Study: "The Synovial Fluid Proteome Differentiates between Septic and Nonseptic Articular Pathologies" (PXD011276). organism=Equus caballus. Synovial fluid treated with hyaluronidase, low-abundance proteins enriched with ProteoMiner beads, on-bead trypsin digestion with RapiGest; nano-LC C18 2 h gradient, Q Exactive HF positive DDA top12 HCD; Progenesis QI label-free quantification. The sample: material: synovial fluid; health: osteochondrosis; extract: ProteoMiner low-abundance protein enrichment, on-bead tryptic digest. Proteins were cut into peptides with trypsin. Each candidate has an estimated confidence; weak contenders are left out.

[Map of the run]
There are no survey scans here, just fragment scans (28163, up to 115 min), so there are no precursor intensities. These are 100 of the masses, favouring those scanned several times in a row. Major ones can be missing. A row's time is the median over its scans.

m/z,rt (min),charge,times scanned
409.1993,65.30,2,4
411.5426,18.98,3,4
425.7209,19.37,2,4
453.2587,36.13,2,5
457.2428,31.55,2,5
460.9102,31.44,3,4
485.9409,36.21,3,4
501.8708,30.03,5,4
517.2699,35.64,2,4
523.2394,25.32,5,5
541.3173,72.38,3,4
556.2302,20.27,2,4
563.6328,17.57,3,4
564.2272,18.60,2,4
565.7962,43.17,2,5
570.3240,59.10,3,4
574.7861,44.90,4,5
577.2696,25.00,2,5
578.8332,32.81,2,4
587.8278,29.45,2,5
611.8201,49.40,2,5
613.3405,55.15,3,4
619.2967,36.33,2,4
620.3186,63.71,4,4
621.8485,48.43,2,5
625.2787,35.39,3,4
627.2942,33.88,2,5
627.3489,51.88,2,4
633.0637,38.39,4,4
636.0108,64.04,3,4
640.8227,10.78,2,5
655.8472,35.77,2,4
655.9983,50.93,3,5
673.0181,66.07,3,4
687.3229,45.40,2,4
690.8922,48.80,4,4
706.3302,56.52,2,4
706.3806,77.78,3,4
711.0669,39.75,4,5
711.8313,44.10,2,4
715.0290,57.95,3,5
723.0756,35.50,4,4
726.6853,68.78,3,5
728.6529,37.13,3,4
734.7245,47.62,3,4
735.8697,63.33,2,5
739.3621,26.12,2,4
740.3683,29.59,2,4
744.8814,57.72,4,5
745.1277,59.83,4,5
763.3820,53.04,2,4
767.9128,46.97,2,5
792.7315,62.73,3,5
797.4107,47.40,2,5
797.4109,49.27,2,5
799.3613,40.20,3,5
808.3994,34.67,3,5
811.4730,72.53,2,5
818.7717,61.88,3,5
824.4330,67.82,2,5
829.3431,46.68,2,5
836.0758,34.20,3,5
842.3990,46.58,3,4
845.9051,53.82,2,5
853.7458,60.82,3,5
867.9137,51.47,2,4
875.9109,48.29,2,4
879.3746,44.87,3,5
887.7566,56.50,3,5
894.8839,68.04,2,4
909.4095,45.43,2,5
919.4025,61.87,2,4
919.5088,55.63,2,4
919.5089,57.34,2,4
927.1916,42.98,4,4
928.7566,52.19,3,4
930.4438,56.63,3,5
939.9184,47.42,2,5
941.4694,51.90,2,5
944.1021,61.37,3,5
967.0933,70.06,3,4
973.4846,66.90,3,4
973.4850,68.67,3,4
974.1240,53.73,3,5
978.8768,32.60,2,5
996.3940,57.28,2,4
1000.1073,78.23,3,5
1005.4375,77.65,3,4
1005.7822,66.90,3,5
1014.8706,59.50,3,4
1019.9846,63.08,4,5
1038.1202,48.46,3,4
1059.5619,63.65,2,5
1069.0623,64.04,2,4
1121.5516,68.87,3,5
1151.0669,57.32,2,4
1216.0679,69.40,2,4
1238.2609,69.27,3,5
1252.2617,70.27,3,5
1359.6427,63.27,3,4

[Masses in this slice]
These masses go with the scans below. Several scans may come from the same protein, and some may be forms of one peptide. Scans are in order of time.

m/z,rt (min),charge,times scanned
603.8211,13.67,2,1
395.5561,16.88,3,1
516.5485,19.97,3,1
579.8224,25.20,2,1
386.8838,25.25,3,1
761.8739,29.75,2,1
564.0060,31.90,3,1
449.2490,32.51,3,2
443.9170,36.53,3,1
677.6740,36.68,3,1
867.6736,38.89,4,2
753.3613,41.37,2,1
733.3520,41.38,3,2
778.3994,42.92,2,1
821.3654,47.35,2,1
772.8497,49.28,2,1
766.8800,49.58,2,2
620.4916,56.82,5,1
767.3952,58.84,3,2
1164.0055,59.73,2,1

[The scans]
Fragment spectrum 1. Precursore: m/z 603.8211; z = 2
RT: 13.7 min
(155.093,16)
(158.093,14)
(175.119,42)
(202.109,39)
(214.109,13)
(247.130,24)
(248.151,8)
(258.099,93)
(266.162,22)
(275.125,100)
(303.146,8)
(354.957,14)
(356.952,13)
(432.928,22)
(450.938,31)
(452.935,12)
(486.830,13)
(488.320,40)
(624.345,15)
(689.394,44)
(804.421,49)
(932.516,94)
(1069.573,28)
Proposed peptide: HHKDSNSLIR
P(correct): 99%
Assigned peaks:
(155.093,16) (none)
(158.093,14) (y1-NH3+)
(175.119,42) (y1+)
(202.109,39) (none)
(214.109,13) (none)
(247.130,24) (a2+)
(248.151,8) (none)
(258.099,93) (none)
(266.162,22) (internal HK)
(275.125,100) (b2+)
(303.146,8) (b5++)
(354.957,14) (none)
(356.952,13) (none)
(432.928,22) (none)
(450.938,31) (none)
(452.935,12) (none)
(486.830,13) (none)
(488.320,40) (y4+)
(624.345,15) (none)
(689.394,44) (y6+)
(804.421,49) (y7+)
(932.516,94) (y8+)
(1069.573,28) (y9+)

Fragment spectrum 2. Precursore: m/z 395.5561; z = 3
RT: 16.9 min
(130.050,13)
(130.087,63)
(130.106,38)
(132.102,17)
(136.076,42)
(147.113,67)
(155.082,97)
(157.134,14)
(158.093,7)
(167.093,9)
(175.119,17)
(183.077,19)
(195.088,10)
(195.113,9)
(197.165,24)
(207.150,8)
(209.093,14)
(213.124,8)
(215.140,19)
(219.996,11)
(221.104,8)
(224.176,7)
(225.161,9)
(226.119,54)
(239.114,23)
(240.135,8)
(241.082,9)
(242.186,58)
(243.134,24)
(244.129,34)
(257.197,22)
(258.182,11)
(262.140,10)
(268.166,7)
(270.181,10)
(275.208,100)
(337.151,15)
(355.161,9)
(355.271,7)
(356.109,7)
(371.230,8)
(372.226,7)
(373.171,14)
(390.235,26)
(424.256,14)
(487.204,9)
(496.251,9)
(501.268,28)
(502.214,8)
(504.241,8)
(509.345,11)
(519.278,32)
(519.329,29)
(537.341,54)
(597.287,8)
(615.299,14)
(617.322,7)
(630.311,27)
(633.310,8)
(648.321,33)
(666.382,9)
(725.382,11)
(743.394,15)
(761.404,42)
Proposed peptide: (-17.03)-QLAKLEEDKK
P(correct): 70%
Alternatives: something else (confidence 30%)
Assigned peaks:
(130.050,13) (none)
(130.087,63) (y1-NH3+)
(130.106,38) (none)
(132.102,17) (none)
(136.076,42) (none)
(147.113,67) (y1+)
(155.082,97) (none)
(157.134,14) (none)
(158.093,7) (none)
(167.093,9) (none)
(175.119,17) (none)
(183.077,19) (none)
(195.088,10) (none)
(195.113,9) (none)
(197.165,24) (none)
(207.150,8) (none)
(209.093,14) (none)
(213.124,8) (none)
(215.140,19) (internal LE-CO)
(219.996,11) (none)
(221.104,8) (none)
(224.176,7) (none)
(225.161,9) (none)
(226.119,54) (none)
(239.114,23) (none)
(240.135,8) (none)
(241.082,9) (none)
(242.186,58) (internal KL)
(243.134,24) (internal LE)
(244.129,34) (internal DK)
(257.197,22) (y2-H2O+)
(258.182,11) (y2-NH3+)
(262.140,10) (none)
(268.166,7) (a3+)
(270.181,10) (none)
(275.208,100) (y2+)
(337.151,15) (none)
(355.161,9) (internal EDK-H2O)
(355.271,7) (none)
(356.109,7) (none)
(371.230,8) (internal KLE)
(372.226,7) (y3-H2O+)
(373.171,14) (internal EDK)
(390.235,26) (y3+)
(424.256,14) (b4+)
(487.204,9) (internal LEED)
(496.251,9) (none)
(501.268,28) (y4-H2O+)
(502.214,8) (internal EEDK)
(504.241,8) (none)
(509.345,11) (a5+)
(519.278,32) (y4+)
(519.329,29) (b5-H2O+)
(537.341,54) (b5+)
(597.287,8) (none)
(615.299,14) (none)
(617.322,7) (none)
(630.311,27) (y5-H2O+)
(633.310,8) (none)
(648.321,33) (y5+)
(666.382,9) (b6+)
(725.382,11) (none)
(743.394,15) (y6-H2O+)
(761.404,42) (y6+)

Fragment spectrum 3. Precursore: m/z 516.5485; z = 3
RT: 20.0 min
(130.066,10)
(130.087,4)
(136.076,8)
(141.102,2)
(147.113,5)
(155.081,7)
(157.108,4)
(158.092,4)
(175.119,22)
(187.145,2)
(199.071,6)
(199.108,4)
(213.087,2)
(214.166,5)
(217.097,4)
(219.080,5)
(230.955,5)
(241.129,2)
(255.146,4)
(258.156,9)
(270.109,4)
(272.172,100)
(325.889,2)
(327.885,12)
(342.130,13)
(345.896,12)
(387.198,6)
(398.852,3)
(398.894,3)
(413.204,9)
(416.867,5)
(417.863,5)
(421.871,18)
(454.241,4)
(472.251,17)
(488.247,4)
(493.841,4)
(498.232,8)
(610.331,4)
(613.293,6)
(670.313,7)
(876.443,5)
Proposed peptide: M(+15.99)ADEAGSEAGPEDPR
P(correct): 90%
Assigned peaks:
(130.066,10) (none)
(130.087,4) (none)
(136.076,8) (none)
(141.102,2) (none)
(147.113,5) (none)
(155.081,7) (b2-CH4SO+)
(157.108,4) (y1-H2O+)
(158.092,4) (y1-NH3+)
(175.119,22) (y1+)
(187.145,2) (none)
(199.071,6) (none)
(199.108,4) (none)
(213.087,2) (internal DP)
(214.166,5) (none)
(217.097,4) (none)
(219.080,5) (b2+)
(230.955,5) (none)
(241.129,2) (none)
(255.146,4) (y2-NH3+)
(258.156,9) (none)
(270.109,4) (b3-CH4SO+)
(272.172,100) (y2+)
(325.889,2) (none)
(327.885,12) (none)
(342.130,13) (internal PED)
(345.896,12) (none)
(387.198,6) (y3+)
(398.852,3) (none)
(398.894,3) (none)
(413.204,9) (none)
(416.867,5) (none)
(417.863,5) (none)
(421.871,18) (none)
(454.241,4) (none)
(472.251,17) (none)
(488.247,4) (none)
(493.841,4) (none)
(498.232,8) (y4-H2O+)
(610.331,4) (none)
(613.293,6) (y5+)
(670.313,7) (y6+)
(876.443,5) (none)

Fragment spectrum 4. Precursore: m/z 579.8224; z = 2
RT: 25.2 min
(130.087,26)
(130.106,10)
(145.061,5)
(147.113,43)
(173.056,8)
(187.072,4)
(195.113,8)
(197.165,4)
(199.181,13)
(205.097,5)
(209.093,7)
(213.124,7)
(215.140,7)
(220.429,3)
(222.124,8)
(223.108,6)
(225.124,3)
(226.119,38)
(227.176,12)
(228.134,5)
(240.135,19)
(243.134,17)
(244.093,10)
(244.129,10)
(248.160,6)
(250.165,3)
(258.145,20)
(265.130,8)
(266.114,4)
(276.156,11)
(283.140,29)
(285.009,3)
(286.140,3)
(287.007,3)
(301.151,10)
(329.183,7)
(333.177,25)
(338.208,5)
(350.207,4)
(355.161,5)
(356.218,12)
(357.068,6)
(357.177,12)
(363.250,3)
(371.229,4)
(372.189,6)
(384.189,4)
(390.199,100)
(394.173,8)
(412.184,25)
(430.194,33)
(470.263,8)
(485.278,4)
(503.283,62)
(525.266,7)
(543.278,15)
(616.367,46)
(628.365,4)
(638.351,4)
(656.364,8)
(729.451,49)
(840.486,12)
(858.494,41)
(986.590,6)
Proposed peptide: GDKELLIGGEK
P(correct): 99%
Assigned peaks:
(130.087,26) (y1-NH3+)
(130.106,10) (none)
(145.061,5) (a2+)
(147.113,43) (y1+)
(173.056,8) (b2+)
(187.072,4) (internal GE)
(195.113,8) (none)
(197.165,4) (none)
(199.181,13) (internal LL-CO)
(205.097,5) (none)
(209.093,7) (none)
(213.124,7) (none)
(215.140,7) (internal EL-CO)
(220.429,3) (none)
(222.124,8) (none)
(223.108,6) (none)
(225.124,3) (internal EL-H2O)
(226.119,38) (none)
(227.176,12) (internal LL)
(228.134,5) (internal IGG)
(240.135,19) (none)
(243.134,17) (internal EL)
(244.093,10) (internal GGE)
(244.129,10) (internal DK)
(248.160,6) (none)
(250.165,3) (none)
(258.145,20) (y2-H2O+)
(265.130,8) (none)
(266.114,4) (none)
(276.156,11) (y2+)
(283.140,29) (b3-H2O+)
(285.009,3) (none)
(286.140,3) (none)
(287.007,3) (none)
(301.151,10) (b3+)
(329.183,7) (none)
(333.177,25) (y3+)
(338.208,5) (internal ELL-H2O)
(350.207,4) (none)
(355.161,5) (none)
(356.218,12) (internal ELL)
(357.068,6) (none)
(357.177,12) (internal IGGE)
(363.250,3) (none)
(371.229,4) (internal KEL)
(372.189,6) (y4-H2O+)
(384.189,4) (none)
(390.199,100) (y4+)
(394.173,8) (none)
(412.184,25) (b4-H2O+)
(430.194,33) (b4+)
(470.263,8) (none)
(485.278,4) (y5-H2O+)
(503.283,62) (y5+)
(525.266,7) (b5-H2O+)
(543.278,15) (b5+)
(616.367,46) (y6+)
(628.365,4) (a6+)
(638.351,4) (b6-H2O+)
(656.364,8) (b6+)
(729.451,49) (y7+)
(840.486,12) (y8-H2O+)
(858.494,41) (y8+)
(986.590,6) (y9+)

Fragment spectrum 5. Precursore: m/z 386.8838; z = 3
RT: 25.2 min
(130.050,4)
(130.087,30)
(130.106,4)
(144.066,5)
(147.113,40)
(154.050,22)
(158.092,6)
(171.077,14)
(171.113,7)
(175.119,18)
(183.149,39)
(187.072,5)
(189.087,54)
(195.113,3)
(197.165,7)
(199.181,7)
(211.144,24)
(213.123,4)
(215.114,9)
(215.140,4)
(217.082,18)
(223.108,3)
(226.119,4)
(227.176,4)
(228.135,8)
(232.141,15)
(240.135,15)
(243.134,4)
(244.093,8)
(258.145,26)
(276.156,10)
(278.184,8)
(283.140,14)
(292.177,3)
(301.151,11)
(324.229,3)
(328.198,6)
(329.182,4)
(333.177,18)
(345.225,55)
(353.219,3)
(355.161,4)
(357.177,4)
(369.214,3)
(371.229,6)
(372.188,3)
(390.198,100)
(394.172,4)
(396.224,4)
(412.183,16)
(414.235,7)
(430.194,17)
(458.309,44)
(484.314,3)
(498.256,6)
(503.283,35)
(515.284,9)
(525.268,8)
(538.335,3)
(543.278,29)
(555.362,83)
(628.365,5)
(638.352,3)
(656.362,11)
The same neutral mass as scan 4, at another charge and at about the same time. Shared peaks include that scan's b4+, b5+, b6+, y1+, y2+, y3+, y4+ and y5+.
Proposed peptide: GDKELLIGGEK
P(correct): 99%
Assigned peaks:
(130.050,4) (none)
(130.087,30) (y1-NH3+)
(130.106,4) (none)
(144.066,5) (none)
(147.113,40) (y1+)
(154.050,22) (none)
(158.092,6) (none)
(171.077,14) (none)
(171.113,7) (none)
(175.119,18) (none)
(183.149,39) (none)
(187.072,5) (none)
(189.087,54) (none)
(195.113,3) (none)
(197.165,7) (none)
(199.181,7) (none)
(211.144,24) (none)
(213.123,4) (none)
(215.114,9) (none)
(215.140,4) (none)
(217.082,18) (none)
(223.108,3) (none)
(226.119,4) (none)
(227.176,4) (none)
(228.135,8) (internal IGG)
(232.141,15) (none)
(240.135,15) (none)
(243.134,4) (none)
(244.093,8) (internal GGE)
(258.145,26) (y2-H2O+)
(276.156,10) (y2+)
(278.184,8) (none)
(283.140,14) (b3-H2O+)
(292.177,3) (none)
(301.151,11) (b3+)
(324.229,3) (none)
(328.198,6) (none)
(329.182,4) (none)
(333.177,18) (y3+)
(345.225,55) (none)
(353.219,3) (internal KEL-H2O)
(355.161,4) (none)
(357.177,4) (internal IGGE)
(369.214,3) (none)
(371.229,6) (internal KEL)
(372.188,3) (y4-H2O+)
(390.198,100) (y4+)
(394.172,4) (none)
(396.224,4) (none)
(412.183,16) (b4-H2O+)
(414.235,7) (none)
(430.194,17) (b4+)
(458.309,44) (none)
(484.314,3) (internal KELL)
(498.256,6) (b10-NH3++)
(503.283,35) (y5+)
(515.284,9) (a5+)
(525.268,8) (b5-H2O+)
(538.335,3) (none)
(543.278,29) (b5+)
(555.362,83) (none)
(628.365,5) (a6+)
(638.352,3) (b6-H2O+)
(656.362,11) (b6+)

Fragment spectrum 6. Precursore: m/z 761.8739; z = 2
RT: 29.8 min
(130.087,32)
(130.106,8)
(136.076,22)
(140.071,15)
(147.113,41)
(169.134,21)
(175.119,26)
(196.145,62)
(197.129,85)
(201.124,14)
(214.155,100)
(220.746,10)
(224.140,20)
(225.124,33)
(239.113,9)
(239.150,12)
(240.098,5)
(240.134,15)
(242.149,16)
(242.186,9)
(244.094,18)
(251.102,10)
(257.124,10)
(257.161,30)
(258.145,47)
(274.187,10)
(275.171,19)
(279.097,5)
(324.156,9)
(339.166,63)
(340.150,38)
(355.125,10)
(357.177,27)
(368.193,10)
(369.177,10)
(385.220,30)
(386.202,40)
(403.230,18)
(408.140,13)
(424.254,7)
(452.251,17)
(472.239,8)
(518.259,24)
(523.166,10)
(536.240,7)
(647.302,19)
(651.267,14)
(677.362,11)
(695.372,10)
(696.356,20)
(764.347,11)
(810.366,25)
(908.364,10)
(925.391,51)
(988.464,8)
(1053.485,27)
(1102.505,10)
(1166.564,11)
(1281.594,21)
Proposed peptide: QIDLKDYEDQQK
P(correct): 99%
Assigned peaks:
(130.087,32) (y1-NH3+)
(130.106,8) (none)
(136.076,22) (imm. Y)
(140.071,15) (none)
(147.113,41) (y1+)
(169.134,21) (none)
(175.119,26) (none)
(196.145,62) (none)
(197.129,85) (none)
(201.124,14) (none)
(214.155,100) (a2+)
(220.746,10) (none)
(224.140,20) (b2-H2O+)
(225.124,33) (b2-NH3+)
(239.113,9) (none)
(239.150,12) (none)
(240.098,5) (none)
(240.134,15) (none)
(242.149,16) (b2+)
(242.186,9) (internal LK)
(244.094,18) (internal DQ)
(251.102,10) (internal DY-CO)
(257.124,10) (internal QQ)
(257.161,30) (y2-H2O+)
(258.145,47) (y2-NH3+)
(274.187,10) (none)
(275.171,19) (y2+)
(279.097,5) (internal DY)
(324.156,9) (none)
(339.166,63) (b3-H2O+)
(340.150,38) (b3-NH3+)
(355.125,10) (none)
(357.177,27) (b3+)
(368.193,10) (none)
(369.177,10) (none)
(385.220,30) (y3-H2O+)
(386.202,40) (y3-NH3+)
(403.230,18) (y3+)
(408.140,13) (internal DYE)
(424.254,7) (none)
(452.251,17) (b4-H2O+)
(472.239,8) (internal DLKD)
(518.259,24) (y4+)
(523.166,10) (internal DYED)
(536.240,7) (none)
(647.302,19) (y5+)
(651.267,14) (none)
(677.362,11) (none)
(695.372,10) (b6-H2O+)
(696.356,20) (b6-NH3+)
(764.347,11) (none)
(810.366,25) (y6+)
(908.364,10) (y7-NH3+)
(925.391,51) (y7+)
(988.464,8) (b8-NH3+)
(1053.485,27) (y8+)
(1102.505,10) (b9-H2O+)
(1166.564,11) (y9+)
(1281.594,21) (y10+)

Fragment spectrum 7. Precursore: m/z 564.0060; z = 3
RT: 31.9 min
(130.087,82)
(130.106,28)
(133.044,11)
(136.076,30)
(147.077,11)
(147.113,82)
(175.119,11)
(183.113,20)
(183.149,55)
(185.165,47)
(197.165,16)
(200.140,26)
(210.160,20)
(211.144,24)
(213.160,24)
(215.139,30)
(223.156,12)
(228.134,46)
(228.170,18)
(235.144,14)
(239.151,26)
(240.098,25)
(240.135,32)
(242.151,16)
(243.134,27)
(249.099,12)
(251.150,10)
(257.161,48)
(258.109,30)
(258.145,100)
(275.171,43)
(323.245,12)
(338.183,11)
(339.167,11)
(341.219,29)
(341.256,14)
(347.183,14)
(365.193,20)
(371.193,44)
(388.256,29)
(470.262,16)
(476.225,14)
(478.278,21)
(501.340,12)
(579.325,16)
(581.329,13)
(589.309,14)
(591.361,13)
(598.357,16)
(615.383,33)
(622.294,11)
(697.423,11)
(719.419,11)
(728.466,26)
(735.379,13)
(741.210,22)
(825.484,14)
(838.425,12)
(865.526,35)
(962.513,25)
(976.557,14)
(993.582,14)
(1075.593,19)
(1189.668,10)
Proposed peptide: KVIEQVQHINLLQK
P(correct): 99%
Assigned peaks:
(130.087,82) (y1-NH3+)
(130.106,28) (none)
(133.044,11) (none)
(136.076,30) (none)
(147.077,11) (none)
(147.113,82) (y1+)
(175.119,11) (none)
(183.113,20) (none)
(183.149,55) (none)
(185.165,47) (none)
(197.165,16) (none)
(200.140,26) (none)
(210.160,20) (b2-H2O+)
(211.144,24) (b2-NH3+)
(213.160,24) (none)
(215.139,30) (none)
(223.156,12) (none)
(228.134,46) (none)
(228.170,18) (b2+)
(235.144,14) (none)
(239.151,26) (none)
(240.098,25) (none)
(240.135,32) (none)
(242.151,16) (none)
(243.134,27) (none)
(249.099,12) (none)
(251.150,10) (none)
(257.161,48) (y2-H2O+)
(258.109,30) (none)
(258.145,100) (y2-NH3+)
(275.171,43) (y2+)
(323.245,12) (b3-H2O+)
(338.183,11) (none)
(339.167,11) (none)
(341.219,29) (internal INL)
(341.256,14) (b3+)
(347.183,14) (none)
(365.193,20) (internal VQH)
(371.193,44) (internal IEQ)
(388.256,29) (y3+)
(470.262,16) (internal VIEQ)
(476.225,14) (none)
(478.278,21) (internal VQHI)
(501.340,12) (y4+)
(579.325,16) (none)
(581.329,13) (b5-NH3+)
(589.309,14) (none)
(591.361,13) (none)
(598.357,16) (b5+)
(615.383,33) (y5+)
(622.294,11) (none)
(697.423,11) (b6+)
(719.419,11) (none)
(728.466,26) (y6+)
(735.379,13) (none)
(741.210,22) (none)
(825.484,14) (b7+)
(838.425,12) (none)
(865.526,35) (y7+)
(962.513,25) (none)
(976.557,14) (y8-NH3+)
(993.582,14) (y8+)
(1075.593,19) (none)
(1189.668,10) (b10+)

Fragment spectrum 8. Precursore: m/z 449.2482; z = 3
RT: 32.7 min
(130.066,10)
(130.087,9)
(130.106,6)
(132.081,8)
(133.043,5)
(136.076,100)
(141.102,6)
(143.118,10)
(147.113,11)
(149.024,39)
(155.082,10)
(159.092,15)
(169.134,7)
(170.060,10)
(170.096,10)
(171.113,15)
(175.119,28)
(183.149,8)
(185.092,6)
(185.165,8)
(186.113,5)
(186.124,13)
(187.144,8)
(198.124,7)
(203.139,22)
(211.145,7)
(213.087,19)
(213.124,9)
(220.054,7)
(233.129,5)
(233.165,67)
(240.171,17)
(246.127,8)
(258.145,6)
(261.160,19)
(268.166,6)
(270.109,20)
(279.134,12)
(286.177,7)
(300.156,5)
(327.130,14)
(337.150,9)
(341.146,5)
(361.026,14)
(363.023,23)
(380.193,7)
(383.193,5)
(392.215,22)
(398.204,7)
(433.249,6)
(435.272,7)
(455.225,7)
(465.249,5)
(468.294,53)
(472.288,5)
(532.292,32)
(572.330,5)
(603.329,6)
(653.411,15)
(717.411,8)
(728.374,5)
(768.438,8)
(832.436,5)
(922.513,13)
Proposed peptide: FLVGPDGKPIM(+15.99)R
P(correct): 99%
Assigned peaks:
(130.066,10) (none)
(130.087,9) (none)
(130.106,6) (none)
(132.081,8) (none)
(133.043,5) (none)
(136.076,100) (none)
(141.102,6) (none)
(143.118,10) (none)
(147.113,11) (none)
(149.024,39) (none)
(155.082,10) (none)
(159.092,15) (none)
(169.134,7) (none)
(170.060,10) (none)
(170.096,10) (none)
(171.113,15) (none)
(175.119,28) (y1+)
(183.149,8) (none)
(185.092,6) (none)
(185.165,8) (none)
(186.113,5) (none)
(186.124,13) (none)
(187.144,8) (none)
(198.124,7) (none)
(203.139,22) (none)
(211.145,7) (none)
(213.087,19) (none)
(213.124,9) (none)
(220.054,7) (none)
(233.129,5) (none)
(233.165,67) (a2+)
(240.171,17) (none)
(246.127,8) (none)
(258.145,6) (none)
(261.160,19) (b2+)
(268.166,6) (none)
(270.109,20) (none)
(279.134,12) (none)
(286.177,7) (none)
(300.156,5) (none)
(327.130,14) (none)
(337.150,9) (none)
(341.146,5) (none)
(361.026,14) (none)
(363.023,23) (none)
(380.193,7) (none)
(383.193,5) (none)
(392.215,22) (none)
(398.204,7) (none)
(433.249,6) (y8-CH4SO++)
(435.272,7) (none)
(455.225,7) (none)
(465.249,5) (y8++)
(468.294,53) (y4-CH4SO+)
(472.288,5) (none)
(532.292,32) (y4+)
(572.330,5) (none)
(603.329,6) (none)
(653.411,15) (y6-CH4SO+)
(717.411,8) (y6+)
(728.374,5) (none)
(768.438,8) (y7-CH4SO+)
(832.436,5) (y7+)
(922.513,13) (y9-CH4SO+)

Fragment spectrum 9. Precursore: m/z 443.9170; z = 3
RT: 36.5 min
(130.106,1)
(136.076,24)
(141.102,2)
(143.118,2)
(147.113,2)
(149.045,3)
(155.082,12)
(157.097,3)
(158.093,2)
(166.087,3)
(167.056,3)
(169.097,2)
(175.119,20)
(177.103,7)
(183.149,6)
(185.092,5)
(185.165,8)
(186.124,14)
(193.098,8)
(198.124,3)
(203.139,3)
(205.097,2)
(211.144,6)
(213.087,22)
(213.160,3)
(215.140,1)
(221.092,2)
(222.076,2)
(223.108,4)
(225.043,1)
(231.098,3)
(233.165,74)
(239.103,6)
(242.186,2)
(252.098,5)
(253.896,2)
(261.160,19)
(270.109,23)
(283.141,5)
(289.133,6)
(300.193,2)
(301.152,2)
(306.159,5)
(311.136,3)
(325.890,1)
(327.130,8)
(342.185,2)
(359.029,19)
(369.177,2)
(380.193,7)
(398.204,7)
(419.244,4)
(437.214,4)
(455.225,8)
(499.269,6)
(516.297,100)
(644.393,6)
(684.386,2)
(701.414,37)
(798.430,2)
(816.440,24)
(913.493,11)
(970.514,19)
Relative to scan 8, this peptide measures about 15.99 Da lighter. The peaks in common include scan 8's b2+ and y1+. Shifted by that mass: scan 8's y4+ to 516.297, y6+ to 701.414, y7+ to 816.440.
Proposed peptide: FLVGPDGKPIMR
P(correct): 99%
Assigned peaks:
(130.106,1) (none)
(136.076,24) (none)
(141.102,2) (none)
(143.118,2) (none)
(147.113,2) (none)
(149.045,3) (none)
(155.082,12) (internal GP)
(157.097,3) (internal VG)
(158.093,2) (y1-NH3+)
(166.087,3) (none)
(167.056,3) (none)
(169.097,2) (none)
(175.119,20) (y1+)
(177.103,7) (none)
(183.149,6) (internal PI-CO)
(185.092,5) (internal PD-CO)
(185.165,8) (internal LV-CO)
(186.124,14) (internal GK)
(193.098,8) (none)
(198.124,3) (none)
(203.139,3) (none)
(205.097,2) (none)
(211.144,6) (internal PI)
(213.087,22) (internal PD)
(213.160,3) (internal LV)
(215.140,1) (none)
(221.092,2) (none)
(222.076,2) (none)
(223.108,4) (none)
(225.043,1) (none)
(231.098,3) (none)
(233.165,74) (a2+)
(239.103,6) (none)
(242.186,2) (none)
(252.098,5) (none)
(253.896,2) (none)
(261.160,19) (b2+)
(270.109,23) (internal GPD)
(283.141,5) (none)
(289.133,6) (y2-NH3+)
(300.193,2) (none)
(301.152,2) (internal DGK)
(306.159,5) (y2+)
(311.136,3) (none)
(325.890,1) (none)
(327.130,8) (internal GPDG)
(342.185,2) (internal PIM)
(359.029,19) (none)
(369.177,2) (internal VGPD)
(380.193,7) (none)
(398.204,7) (internal PDGK)
(419.244,4) (y3+)
(437.214,4) (none)
(455.225,8) (none)
(499.269,6) (y4-NH3+)
(516.297,100) (y4+)
(644.393,6) (y5+)
(684.386,2) (y6-NH3+)
(701.414,37) (y6+)
(798.430,2) (y7-H2O+)
(816.440,24) (y7+)
(913.493,11) (y8+)
(970.514,19) (y9+)

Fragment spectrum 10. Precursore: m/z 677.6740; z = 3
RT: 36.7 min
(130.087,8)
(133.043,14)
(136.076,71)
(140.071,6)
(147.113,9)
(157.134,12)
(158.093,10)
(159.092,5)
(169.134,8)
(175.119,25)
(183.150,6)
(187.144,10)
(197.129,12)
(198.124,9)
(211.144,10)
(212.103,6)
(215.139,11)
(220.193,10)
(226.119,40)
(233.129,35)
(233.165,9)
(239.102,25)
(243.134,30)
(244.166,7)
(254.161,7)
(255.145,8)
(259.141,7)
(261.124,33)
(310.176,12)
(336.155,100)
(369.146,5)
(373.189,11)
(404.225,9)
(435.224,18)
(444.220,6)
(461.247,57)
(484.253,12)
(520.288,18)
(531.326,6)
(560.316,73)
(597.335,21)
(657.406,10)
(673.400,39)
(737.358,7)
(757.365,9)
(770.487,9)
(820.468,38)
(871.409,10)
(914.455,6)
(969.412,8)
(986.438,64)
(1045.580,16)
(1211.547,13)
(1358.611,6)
Proposed peptide: RPTELC(+57.02)NDPQFIVGGATR
P(correct): 99%
Assigned peaks:
(130.087,8) (none)
(133.043,14) (imm. C(cam))
(136.076,71) (none)
(140.071,6) (none)
(147.113,9) (none)
(157.134,12) (none)
(158.093,10) (y1-NH3+)
(159.092,5) (none)
(169.134,8) (none)
(175.119,25) (y1+)
(183.150,6) (none)
(187.144,10) (none)
(197.129,12) (none)
(198.124,9) (internal PQ-CO)
(211.144,10) (none)
(212.103,6) (none)
(215.139,11) (internal EL-CO)
(220.193,10) (none)
(226.119,40) (internal PQ)
(233.129,35) (none)
(233.165,9) (none)
(239.102,25) (none)
(243.134,30) (internal EL)
(244.166,7) (none)
(254.161,7) (b2+)
(255.145,8) (none)
(259.141,7) (y2-NH3+)
(261.124,33) (none)
(310.176,12) (none)
(336.155,100) (none)
(369.146,5) (none)
(373.189,11) (internal PQF)
(404.225,9) (y4+)
(435.224,18) (none)
(444.220,6) (y5-NH3+)
(461.247,57) (y5+)
(484.253,12) (b4+)
(520.288,18) (none)
(531.326,6) (none)
(560.316,73) (y6+)
(597.335,21) (b5+)
(657.406,10) (none)
(673.400,39) (y7+)
(737.358,7) (none)
(757.365,9) (b6+)
(770.487,9) (none)
(820.468,38) (y8+)
(871.409,10) (b7+)
(914.455,6) (none)
(969.412,8) (b8-NH3+)
(986.438,64) (b8+)
(1045.580,16) (y10+)
(1211.547,13) (b10+)
(1358.611,6) (b11+)

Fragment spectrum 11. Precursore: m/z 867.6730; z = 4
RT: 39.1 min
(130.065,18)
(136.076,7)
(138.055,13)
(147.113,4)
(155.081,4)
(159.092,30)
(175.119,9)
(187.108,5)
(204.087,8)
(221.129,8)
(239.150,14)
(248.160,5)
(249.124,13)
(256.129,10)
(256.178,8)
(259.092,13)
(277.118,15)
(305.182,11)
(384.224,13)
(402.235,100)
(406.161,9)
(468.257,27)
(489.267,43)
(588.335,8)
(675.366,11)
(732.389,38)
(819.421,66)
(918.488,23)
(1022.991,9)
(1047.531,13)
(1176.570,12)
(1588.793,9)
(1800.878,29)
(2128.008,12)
Proposed peptide: VRPDSSGHGNTRPINPDWGTFEEVSGSVSPGTK
P(correct): 99%
Assigned peaks:
(130.065,18) (none)
(136.076,7) (none)
(138.055,13) (none)
(147.113,4) (y1+)
(155.081,4) (internal PG)
(159.092,30) (imm. W)
(175.119,9) (none)
(187.108,5) (internal VS)
(204.087,8) (none)
(221.129,8) (internal TF-CO)
(239.150,14) (b2-NH3+)
(248.160,5) (y2+)
(249.124,13) (internal TF)
(256.129,10) (internal PGT)
(256.178,8) (b2+)
(259.092,13) (internal EE)
(277.118,15) (internal FE)
(305.182,11) (y3+)
(384.224,13) (y4-H2O+)
(402.235,100) (y4+)
(406.161,9) (internal FEE)
(468.257,27) (b4+)
(489.267,43) (y5+)
(588.335,8) (y6+)
(675.366,11) (y7+)
(732.389,38) (y8+)
(819.421,66) (y9+)
(918.488,23) (y10+)
(1022.991,9) (none)
(1047.531,13) (y11+)
(1176.570,12) (y12+)
(1588.793,9) (b15+)
(1800.878,29) (b17+)
(2128.008,12) (b20-NH3+)

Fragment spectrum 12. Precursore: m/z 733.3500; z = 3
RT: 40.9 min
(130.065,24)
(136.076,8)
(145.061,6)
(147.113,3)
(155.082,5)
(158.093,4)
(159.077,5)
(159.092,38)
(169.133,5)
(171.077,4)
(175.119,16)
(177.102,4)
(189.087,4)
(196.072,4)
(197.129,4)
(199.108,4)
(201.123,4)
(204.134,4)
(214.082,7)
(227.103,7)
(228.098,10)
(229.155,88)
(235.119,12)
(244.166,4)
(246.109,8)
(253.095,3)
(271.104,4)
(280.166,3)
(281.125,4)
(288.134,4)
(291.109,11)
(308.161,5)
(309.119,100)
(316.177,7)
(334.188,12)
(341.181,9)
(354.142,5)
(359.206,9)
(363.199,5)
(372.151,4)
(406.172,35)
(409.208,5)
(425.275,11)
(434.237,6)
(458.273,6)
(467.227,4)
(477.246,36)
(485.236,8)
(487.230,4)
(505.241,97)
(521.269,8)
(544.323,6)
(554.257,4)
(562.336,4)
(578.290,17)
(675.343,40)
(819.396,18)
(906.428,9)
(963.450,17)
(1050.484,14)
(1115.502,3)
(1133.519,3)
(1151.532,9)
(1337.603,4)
Proposed peptide: GSSGTLSASIWTSGSSGPGSASTR
P(correct): 99%
Assigned peaks:
(130.065,24) (none)
(136.076,8) (none)
(145.061,6) (b2+)
(147.113,3) (none)
(155.082,5) (none)
(158.093,4) (y1-NH3+)
(159.077,5) (none)
(159.092,38) (imm. W)
(169.133,5) (none)
(171.077,4) (none)
(175.119,16) (y1+)
(177.102,4) (none)
(189.087,4) (none)
(196.072,4) (none)
(197.129,4) (none)
(199.108,4) (none)
(201.123,4) (none)
(204.134,4) (none)
(214.082,7) (b3-H2O+)
(227.103,7) (none)
(228.098,10) (internal SGT-H2O)
(229.155,88) (none)
(235.119,12) (none)
(244.166,4) (none)
(246.109,8) (internal SGT)
(253.095,3) (none)
(271.104,4) (b4-H2O+)
(280.166,3) (none)
(281.125,4) (none)
(288.134,4) (none)
(291.109,11) (none)
(308.161,5) (none)
(309.119,100) (none)
(316.177,7) (none)
(334.188,12) (none)
(341.181,9) (none)
(354.142,5) (none)
(359.206,9) (none)
(363.199,5) (y3+)
(372.151,4) (b5-H2O+)
(406.172,35) (none)
(409.208,5) (none)
(425.275,11) (none)
(434.237,6) (y4+)
(458.273,6) (none)
(467.227,4) (none)
(477.246,36) (none)
(485.236,8) (b6-H2O+)
(487.230,4) (none)
(505.241,97) (none)
(521.269,8) (y5+)
(544.323,6) (none)
(554.257,4) (none)
(562.336,4) (none)
(578.290,17) (y6+)
(675.343,40) (y7+)
(819.396,18) (y9+)
(906.428,9) (y10+)
(963.450,17) (y11+)
(1050.484,14) (y12+)
(1115.502,3) (none)
(1133.519,3) (y13-H2O+)
(1151.532,9) (y13+)
(1337.603,4) (y14+)

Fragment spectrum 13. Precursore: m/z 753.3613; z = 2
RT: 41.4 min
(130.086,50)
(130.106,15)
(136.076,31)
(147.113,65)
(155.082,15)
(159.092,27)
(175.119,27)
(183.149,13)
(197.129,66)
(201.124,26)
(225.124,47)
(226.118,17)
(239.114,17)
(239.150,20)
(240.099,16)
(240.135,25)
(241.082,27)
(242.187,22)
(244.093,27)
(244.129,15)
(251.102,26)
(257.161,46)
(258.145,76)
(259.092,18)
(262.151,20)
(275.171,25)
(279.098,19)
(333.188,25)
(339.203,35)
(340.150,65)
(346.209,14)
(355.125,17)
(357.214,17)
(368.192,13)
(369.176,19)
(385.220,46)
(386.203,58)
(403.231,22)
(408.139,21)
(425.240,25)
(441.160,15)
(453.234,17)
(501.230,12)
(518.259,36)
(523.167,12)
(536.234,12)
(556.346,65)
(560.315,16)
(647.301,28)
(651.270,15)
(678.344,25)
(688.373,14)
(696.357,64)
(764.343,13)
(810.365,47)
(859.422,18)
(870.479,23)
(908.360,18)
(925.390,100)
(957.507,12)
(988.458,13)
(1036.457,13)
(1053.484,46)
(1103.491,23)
Against scan 6, this peptide measures about 17.03 Da lighter. Shared peaks include that scan's y1+, y2+, y3+, y4+, y5+, y6+, y7+ and y8+. Moved by the same mass: that scan's b2+ to 225.124, b3+ to 340.150.
Proposed peptide: (-17.03)-QIDLKDYEDQQK
P(correct): 99%
Assigned peaks:
(130.086,50) (y1-NH3+)
(130.106,15) (none)
(136.076,31) (imm. Y)
(147.113,65) (y1+)
(155.082,15) (none)
(159.092,27) (none)
(175.119,27) (none)
(183.149,13) (none)
(197.129,66) (a2+)
(201.124,26) (none)
(225.124,47) (b2+)
(226.118,17) (none)
(239.114,17) (none)
(239.150,20) (none)
(240.099,16) (none)
(240.135,25) (none)
(241.082,27) (none)
(242.187,22) (internal LK)
(244.093,27) (internal DQ)
(244.129,15) (internal KD)
(251.102,26) (internal DY-CO)
(257.161,46) (y2-H2O+)
(258.145,76) (y2-NH3+)
(259.092,18) (none)
(262.151,20) (none)
(275.171,25) (y2+)
(279.098,19) (internal DY)
(333.188,25) (none)
(339.203,35) (none)
(340.150,65) (b3+)
(346.209,14) (none)
(355.125,17) (none)
(357.214,17) (internal DLK)
(368.192,13) (none)
(369.176,19) (none)
(385.220,46) (y3-H2O+)
(386.203,58) (y3-NH3+)
(403.231,22) (y3+)
(408.139,21) (internal DYE)
(425.240,25) (a4+)
(441.160,15) (none)
(453.234,17) (b4+)
(501.230,12) (y4-NH3+)
(518.259,36) (y4+)
(523.167,12) (internal DYED)
(536.234,12) (internal KDYE)
(556.346,65) (none)
(560.315,16) (none)
(647.301,28) (y5+)
(651.270,15) (none)
(678.344,25) (b6-H2O+)
(688.373,14) (none)
(696.357,64) (b6+)
(764.343,13) (none)
(810.365,47) (y6+)
(859.422,18) (b7+)
(870.479,23) (none)
(908.360,18) (y7-NH3+)
(925.390,100) (y7+)
(957.507,12) (none)
(988.458,13) (b8+)
(1036.457,13) (y8-NH3+)
(1053.484,46) (y8+)
(1103.491,23) (b9+)

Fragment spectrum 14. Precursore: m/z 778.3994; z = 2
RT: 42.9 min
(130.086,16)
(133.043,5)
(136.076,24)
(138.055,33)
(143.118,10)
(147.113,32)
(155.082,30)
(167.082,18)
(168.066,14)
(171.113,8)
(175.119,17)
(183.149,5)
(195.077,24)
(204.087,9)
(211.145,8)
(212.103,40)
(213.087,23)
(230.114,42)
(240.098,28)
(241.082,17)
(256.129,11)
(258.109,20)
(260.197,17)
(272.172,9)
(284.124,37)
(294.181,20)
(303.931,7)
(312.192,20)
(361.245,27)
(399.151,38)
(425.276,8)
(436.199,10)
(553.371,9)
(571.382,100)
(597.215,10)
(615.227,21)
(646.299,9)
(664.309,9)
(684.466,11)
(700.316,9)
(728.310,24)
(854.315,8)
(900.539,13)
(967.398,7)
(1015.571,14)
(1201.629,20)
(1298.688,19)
Proposed peptide: QEPGEN(+0.98)SEIPLTLK
P(correct): 99%
Assigned peaks:
(130.086,16) (y1-NH3+)
(133.043,5) (none)
(136.076,24) (none)
(138.055,33) (none)
(143.118,10) (none)
(147.113,32) (y1+)
(155.082,30) (internal PG)
(167.082,18) (none)
(168.066,14) (none)
(171.113,8) (none)
(175.119,17) (none)
(183.149,5) (internal IP-CO)
(195.077,24) (none)
(204.087,9) (none)
(211.145,8) (internal IP)
(212.103,40) (none)
(213.087,23) (none)
(230.114,42) (a2+)
(240.098,28) (b2-H2O+)
(241.082,17) (b2-NH3+)
(256.129,11) (none)
(258.109,20) (b2+)
(260.197,17) (y2+)
(272.172,9) (none)
(284.124,37) (internal EPG)
(294.181,20) (internal PLT-H2O)
(303.931,7) (none)
(312.192,20) (internal PLT)
(361.245,27) (y3+)
(399.151,38) (internal PGEN(+0.98))
(425.276,8) (internal IPLT)
(436.199,10) (none)
(553.371,9) (y5-H2O+)
(571.382,100) (y5+)
(597.215,10) (none)
(615.227,21) (internal PGEN(+0.98)SE)
(646.299,9) (none)
(664.309,9) (none)
(684.466,11) (y6+)
(700.316,9) (none)
(728.310,24) (none)
(854.315,8) (b8-H2O+)
(900.539,13) (y8+)
(967.398,7) (b9-H2O+)
(1015.571,14) (y9+)
(1201.629,20) (y11+)
(1298.688,19) (y12+)

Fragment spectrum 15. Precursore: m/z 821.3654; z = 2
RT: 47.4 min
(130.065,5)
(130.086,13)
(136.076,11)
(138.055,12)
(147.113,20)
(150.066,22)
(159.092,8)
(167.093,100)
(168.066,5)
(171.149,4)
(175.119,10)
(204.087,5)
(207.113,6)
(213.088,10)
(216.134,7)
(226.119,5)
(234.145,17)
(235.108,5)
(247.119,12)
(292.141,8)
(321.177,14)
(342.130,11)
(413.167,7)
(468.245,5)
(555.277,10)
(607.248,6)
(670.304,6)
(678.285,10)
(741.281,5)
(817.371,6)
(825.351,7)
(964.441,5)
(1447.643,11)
Proposed peptide: (+57.02)-HPDEAAFFDSFSSK
P(correct): 65%
Alternatives: H(+57.02)PDEAAFFDSFSSK (confidence 20%)
The fragments leave the site open.
Assigned peaks under the best match:
(130.065,5) (none)
(130.086,13) (y1-NH3+)
(136.076,11) (none)
(138.055,12) (none)
(147.113,20) (y1+)
(150.066,22) (none)
(159.092,8) (none)
(167.093,100) (a1+)
(168.066,5) (none)
(171.149,4) (none)
(175.119,10) (none)
(204.087,5) (none)
(207.113,6) (internal SF-CO)
(213.088,10) (internal PD)
(216.134,7) (y2-H2O+)
(226.119,5) (none)
(234.145,17) (y2+)
(235.108,5) (internal SF)
(247.119,12) (none)
(292.141,8) (b2+)
(321.177,14) (y3+)
(342.130,11) (internal PDE)
(413.167,7) (internal PDEA)
(468.245,5) (y4+)
(555.277,10) (y5+)
(607.248,6) (b5+)
(670.304,6) (y6+)
(678.285,10) (b6+)
(741.281,5) (none)
(817.371,6) (y7+)
(825.351,7) (b7+)
(964.441,5) (y8+)
(1447.643,11) (y13+)

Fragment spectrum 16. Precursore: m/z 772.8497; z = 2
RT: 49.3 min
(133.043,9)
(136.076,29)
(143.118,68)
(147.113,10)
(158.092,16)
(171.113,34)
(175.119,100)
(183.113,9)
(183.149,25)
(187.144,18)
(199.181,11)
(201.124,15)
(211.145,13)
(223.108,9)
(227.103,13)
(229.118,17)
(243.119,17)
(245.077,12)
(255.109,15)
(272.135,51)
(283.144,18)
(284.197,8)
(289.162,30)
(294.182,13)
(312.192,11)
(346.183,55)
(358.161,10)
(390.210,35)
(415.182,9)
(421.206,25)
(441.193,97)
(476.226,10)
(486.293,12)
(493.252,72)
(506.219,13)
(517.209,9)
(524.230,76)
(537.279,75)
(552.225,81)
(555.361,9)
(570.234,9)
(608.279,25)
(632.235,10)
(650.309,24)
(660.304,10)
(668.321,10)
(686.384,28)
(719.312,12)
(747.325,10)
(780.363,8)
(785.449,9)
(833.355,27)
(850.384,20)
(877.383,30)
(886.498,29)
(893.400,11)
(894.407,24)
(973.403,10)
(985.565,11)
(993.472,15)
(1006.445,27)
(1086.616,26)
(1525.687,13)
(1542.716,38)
Proposed peptide: GLIDEVNQDFTNR with an aluminium ion in place of three protons (+23.958 Da) (unlocalised)
P(correct): 90%
Assigned peaks:
(133.043,9) (none)
(136.076,29) (none)
(143.118,68) (a2+)
(147.113,10) (none)
(158.092,16) (y1-NH3+)
(171.113,34) (b2+)
(175.119,100) (y1+)
(183.113,9) (none)
(183.149,25) (none)
(187.144,18) (none)
(199.181,11) (none)
(201.124,15) (none)
(211.145,13) (none)
(223.108,9) (none)
(227.103,13) (none)
(229.118,17) (none)
(243.119,17) (none)
(245.077,12) (none)
(255.109,15) (none)
(272.135,51) (y2-NH3+)
(283.144,18) (none)
(284.197,8) (b3+)
(289.162,30) (y2+)
(294.182,13) (none)
(312.192,11) (none)
(346.183,55) (none)
(358.161,10) (none)
(390.210,35) (y3+)
(415.182,9) (none)
(421.206,25) (none)
(441.193,97) (none)
(476.226,10) (none)
(486.293,12) (none)
(493.252,72) (none)
(506.219,13) (none)
(517.209,9) (none)
(524.230,76) (a5+)
(537.279,75) (y4+)
(552.225,81) (b5+)
(555.361,9) (none)
(570.234,9) (none)
(608.279,25) (none)
(632.235,10) (none)
(650.309,24) (none)
(660.304,10) (none)
(668.321,10) (none)
(686.384,28) (none)
(719.312,12) (none)
(747.325,10) (b7-H2O+)
(780.363,8) (y6+)
(785.449,9) (none)
(833.355,27) (none)
(850.384,20) (none)
(877.383,30) (y7-NH3+)
(886.498,29) (none)
(893.400,11) (b8+)
(894.407,24) (y7+)
(973.403,10) (none)
(985.565,11) (none)
(993.472,15) (y8+)
(1006.445,27) (none)
(1086.616,26) (none)
(1525.687,13) (none)
(1542.716,38) (none)

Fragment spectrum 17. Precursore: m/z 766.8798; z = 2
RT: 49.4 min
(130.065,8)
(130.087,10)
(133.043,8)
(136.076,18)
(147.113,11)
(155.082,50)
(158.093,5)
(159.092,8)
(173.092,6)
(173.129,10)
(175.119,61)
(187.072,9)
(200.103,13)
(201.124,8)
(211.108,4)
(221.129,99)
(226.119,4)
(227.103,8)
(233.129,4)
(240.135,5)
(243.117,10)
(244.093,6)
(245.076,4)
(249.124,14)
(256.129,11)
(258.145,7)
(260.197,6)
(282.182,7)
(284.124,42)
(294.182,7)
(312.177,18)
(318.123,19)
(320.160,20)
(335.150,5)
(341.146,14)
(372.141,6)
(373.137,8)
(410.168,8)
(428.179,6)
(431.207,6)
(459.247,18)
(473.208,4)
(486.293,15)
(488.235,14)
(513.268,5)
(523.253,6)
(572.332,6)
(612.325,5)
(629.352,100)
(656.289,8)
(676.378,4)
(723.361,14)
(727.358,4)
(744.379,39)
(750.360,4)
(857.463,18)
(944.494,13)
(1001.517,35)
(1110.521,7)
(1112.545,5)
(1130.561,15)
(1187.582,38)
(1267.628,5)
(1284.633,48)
Proposed peptide: TFPGEGSLDGLFHR
P(correct): 99%
Assigned peaks:
(130.065,8) (none)
(130.087,10) (none)
(133.043,8) (none)
(136.076,18) (none)
(147.113,11) (none)
(155.082,50) (internal PG)
(158.093,5) (y1-NH3+)
(159.092,8) (none)
(173.092,6) (none)
(173.129,10) (internal SL-CO)
(175.119,61) (y1+)
(187.072,9) (internal GE)
(200.103,13) (none)
(201.124,8) (internal SL)
(211.108,4) (none)
(221.129,99) (a2+)
(226.119,4) (none)
(227.103,8) (none)
(233.129,4) (none)
(240.135,5) (internal GSL-H2O)
(243.117,10) (none)
(244.093,6) (internal GEG)
(245.076,4) (none)
(249.124,14) (b2+)
(256.129,11) (none)
(258.145,7) (internal GSL)
(260.197,6) (none)
(282.182,7) (none)
(284.124,42) (internal PGE)
(294.182,7) (none)
(312.177,18) (y2+)
(318.123,19) (none)
(320.160,20) (none)
(335.150,5) (none)
(341.146,14) (internal PGEG)
(372.141,6) (none)
(373.137,8) (none)
(410.168,8) (none)
(428.179,6) (internal PGEGS)
(431.207,6) (none)
(459.247,18) (y3+)
(473.208,4) (none)
(486.293,15) (none)
(488.235,14) (none)
(513.268,5) (none)
(523.253,6) (none)
(572.332,6) (y4+)
(612.325,5) (y5-NH3+)
(629.352,100) (y5+)
(656.289,8) (none)
(676.378,4) (none)
(723.361,14) (none)
(727.358,4) (y6-NH3+)
(744.379,39) (y6+)
(750.360,4) (none)
(857.463,18) (y7+)
(944.494,13) (y8+)
(1001.517,35) (y9+)
(1110.521,7) (none)
(1112.545,5) (y10-H2O+)
(1130.561,15) (y10+)
(1187.582,38) (y11+)
(1267.628,5) (none)
(1284.633,48) (y12+)

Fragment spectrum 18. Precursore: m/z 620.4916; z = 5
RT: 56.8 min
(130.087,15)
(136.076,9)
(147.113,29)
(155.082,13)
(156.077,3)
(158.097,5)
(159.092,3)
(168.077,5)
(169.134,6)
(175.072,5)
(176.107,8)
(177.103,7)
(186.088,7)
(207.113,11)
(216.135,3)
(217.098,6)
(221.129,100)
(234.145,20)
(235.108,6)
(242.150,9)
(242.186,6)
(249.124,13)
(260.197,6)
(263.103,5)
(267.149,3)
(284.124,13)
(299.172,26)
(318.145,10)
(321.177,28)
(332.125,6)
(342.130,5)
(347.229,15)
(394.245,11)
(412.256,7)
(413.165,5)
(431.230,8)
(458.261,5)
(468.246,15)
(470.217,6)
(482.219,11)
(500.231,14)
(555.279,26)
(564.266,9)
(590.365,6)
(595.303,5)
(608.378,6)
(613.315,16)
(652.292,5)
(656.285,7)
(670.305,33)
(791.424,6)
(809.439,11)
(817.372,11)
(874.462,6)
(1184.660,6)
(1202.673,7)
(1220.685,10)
Proposed peptide: TFPGEGSLDGLFHRHPDEAAFFDSFSSK
P(correct): 90%
Assigned peaks:
(130.087,15) (y1-NH3+)
(136.076,9) (none)
(147.113,29) (y1+)
(155.082,13) (internal PG)
(156.077,3) (none)
(158.097,5) (none)
(159.092,3) (none)
(168.077,5) (none)
(169.134,6) (none)
(175.072,5) (internal SS)
(176.107,8) (none)
(177.103,7) (none)
(186.088,7) (none)
(207.113,11) (internal SF-CO)
(216.135,3) (y2-H2O+)
(217.098,6) (internal SF-H2O)
(221.129,100) (a2+)
(234.145,20) (y2+)
(235.108,6) (internal SF)
(242.150,9) (none)
(242.186,6) (none)
(249.124,13) (b2+)
(260.197,6) (none)
(263.103,5) (internal FD)
(267.149,3) (none)
(284.124,13) (internal PGE)
(299.172,26) (none)
(318.145,10) (none)
(321.177,28) (y3+)
(332.125,6) (none)
(342.130,5) (internal PDE)
(347.229,15) (none)
(394.245,11) (none)
(412.256,7) (none)
(413.165,5) (internal PDEA)
(431.230,8) (internal HRH)
(458.261,5) (none)
(468.246,15) (y4+)
(470.217,6) (none)
(482.219,11) (none)
(500.231,14) (none)
(555.279,26) (y5+)
(564.266,9) (none)
(590.365,6) (none)
(595.303,5) (none)
(608.378,6) (none)
(613.315,16) (none)
(652.292,5) (y6-H2O+)
(656.285,7) (none)
(670.305,33) (y6+)
(791.424,6) (none)
(809.439,11) (none)
(817.372,11) (y7+)
(874.462,6) (none)
(1184.660,6) (none)
(1202.673,7) (none)
(1220.685,10) (none)

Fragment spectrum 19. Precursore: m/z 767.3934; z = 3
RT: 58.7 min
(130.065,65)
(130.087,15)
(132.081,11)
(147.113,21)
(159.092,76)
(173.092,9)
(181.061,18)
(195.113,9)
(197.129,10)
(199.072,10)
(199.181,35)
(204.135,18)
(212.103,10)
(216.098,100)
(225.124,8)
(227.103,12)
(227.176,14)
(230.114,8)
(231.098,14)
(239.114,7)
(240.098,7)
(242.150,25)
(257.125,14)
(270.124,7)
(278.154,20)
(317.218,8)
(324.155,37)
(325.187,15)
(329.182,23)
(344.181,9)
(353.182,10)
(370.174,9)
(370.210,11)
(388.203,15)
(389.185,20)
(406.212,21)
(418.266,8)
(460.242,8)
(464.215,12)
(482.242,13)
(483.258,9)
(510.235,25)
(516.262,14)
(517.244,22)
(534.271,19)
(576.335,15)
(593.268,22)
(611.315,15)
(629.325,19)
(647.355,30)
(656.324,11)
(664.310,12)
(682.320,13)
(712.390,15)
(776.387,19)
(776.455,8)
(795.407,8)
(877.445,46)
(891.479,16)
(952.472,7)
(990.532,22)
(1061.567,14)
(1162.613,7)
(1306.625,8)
Proposed peptide: SQLQTAPPEWTALTEIQQMK
P(correct): 99%
Assigned peaks:
(130.065,65) (none)
(130.087,15) (y1-NH3+)
(132.081,11) (none)
(147.113,21) (y1+)
(159.092,76) (imm. W)
(173.092,9) (internal TA)
(181.061,18) (none)
(195.113,9) (internal PP)
(197.129,10) (none)
(199.072,10) (b2-NH3+)
(199.181,35) (none)
(204.135,18) (none)
(212.103,10) (internal QT-H2O)
(216.098,100) (b2+)
(225.124,8) (none)
(227.103,12) (internal PE)
(227.176,14) (none)
(230.114,8) (internal QT)
(231.098,14) (internal TE)
(239.114,7) (none)
(240.098,7) (none)
(242.150,25) (internal QL)
(257.125,14) (internal QQ)
(270.124,7) (none)
(278.154,20) (y2+)
(317.218,8) (none)
(324.155,37) (internal PPE)
(325.187,15) (none)
(329.182,23) (b3+)
(344.181,9) (internal LTE)
(353.182,10) (none)
(370.174,9) (none)
(370.210,11) (internal QLQ)
(388.203,15) (y3-H2O+)
(389.185,20) (y3-NH3+)
(406.212,21) (y3+)
(418.266,8) (none)
(460.242,8) (none)
(464.215,12) (none)
(482.242,13) (none)
(483.258,9) (none)
(510.235,25) (internal PPEW)
(516.262,14) (y4-H2O+)
(517.244,22) (y4-NH3+)
(534.271,19) (y4+)
(576.335,15) (none)
(593.268,22) (none)
(611.315,15) (b6-H2O+)
(629.325,19) (b6+)
(647.355,30) (y5+)
(656.324,11) (none)
(664.310,12) (none)
(682.320,13) (internal PPEWTA)
(712.390,15) (none)
(776.387,19) (none)
(776.455,8) (none)
(795.407,8) (none)
(877.445,46) (y7+)
(891.479,16) (none)
(952.472,7) (b9+)
(990.532,22) (y8+)
(1061.567,14) (y9+)
(1162.613,7) (y10+)
(1306.625,8) (none)
Likely co-fragmented peptide: LLDNWDSLGTTLGK, 2+, precursor 766.90. Ions: 204.135 = y2+ | 227.176 = b2+ | 317.218 = y3+ | 418.266 = y4+ | 576.335 = y6+ | 776.455 = y8+ | 891.479 = y9+ | 1306.625 = y12+

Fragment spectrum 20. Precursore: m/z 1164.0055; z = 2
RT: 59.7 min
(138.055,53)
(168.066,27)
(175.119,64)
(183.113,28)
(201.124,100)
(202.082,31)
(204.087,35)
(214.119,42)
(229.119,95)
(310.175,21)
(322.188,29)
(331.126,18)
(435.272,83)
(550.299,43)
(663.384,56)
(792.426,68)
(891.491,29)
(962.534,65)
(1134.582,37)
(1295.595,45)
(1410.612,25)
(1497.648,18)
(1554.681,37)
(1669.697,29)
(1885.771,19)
Proposed peptide: unassigned

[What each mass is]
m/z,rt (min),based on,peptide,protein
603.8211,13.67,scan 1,HHKDSNSLIR,FGA
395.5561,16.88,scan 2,(-17.03)-QLAKLEEDKK (uncertain),-
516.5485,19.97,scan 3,M(+15.99)ADEAGSEAGPEDPR,FGA
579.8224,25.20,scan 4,GDKELLIGGEK,FGA
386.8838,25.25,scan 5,GDKELLIGGEK,FGA
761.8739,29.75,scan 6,QIDLKDYEDQQK,FGA
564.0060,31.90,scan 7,KVIEQVQHINLLQK,FGA
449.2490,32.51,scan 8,FLVGPDGKPIM(+15.99)R,GPX3
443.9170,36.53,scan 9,FLVGPDGKPIMR,GPX3
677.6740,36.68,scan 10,RPTELC(+57.02)NDPQFIVGGATR,CAPN2
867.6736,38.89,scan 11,VRPDSSGHGNTRPINPDWGTFEEVSGSVSPGTK,FGA
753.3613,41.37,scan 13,(-17.03)-QIDLKDYEDQQK,FGA
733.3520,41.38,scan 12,GSSGTLSASIWTSGSSGPGSASTR,FGA
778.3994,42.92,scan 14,QEPGEN(+0.98)SEIPLTLK,GPX3
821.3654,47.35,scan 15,(+57.02)-HPDEAAFFDSFSSK (site uncertain),FGA
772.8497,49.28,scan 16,GLIDEVNQDFTNR with an aluminium ion in place of three protons (+23.958 Da) (unlocalised),FGA
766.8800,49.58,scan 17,TFPGEGSLDGLFHR,FGA
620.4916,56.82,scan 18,TFPGEGSLDGLFHRHPDEAAFFDSFSSK,FGA
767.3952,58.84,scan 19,SQLQTAPPEWTALTEIQQMK,FGA
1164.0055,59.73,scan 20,unknown,-

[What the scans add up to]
- Scans 1, 3, 4, 5, 6, 7, 11, 12, 13, 15, 16, 17, 18 and 19: 12 peptides of Fibrinogen alpha chain (FGA, A0A3Q2HTG2). These scans cover residues 69-81, 95-104, 141-154, 188-199, 236-255, 388-411, 499-531, 544-554, 608-635 and 689-703 of its 733 residues.
- Scans 8, 9 and 14: 2 peptides of Glutathione peroxidase (GPX3, A0A9L0SW24). These scans cover residues 114-127 and 193-204 of its 233 residues.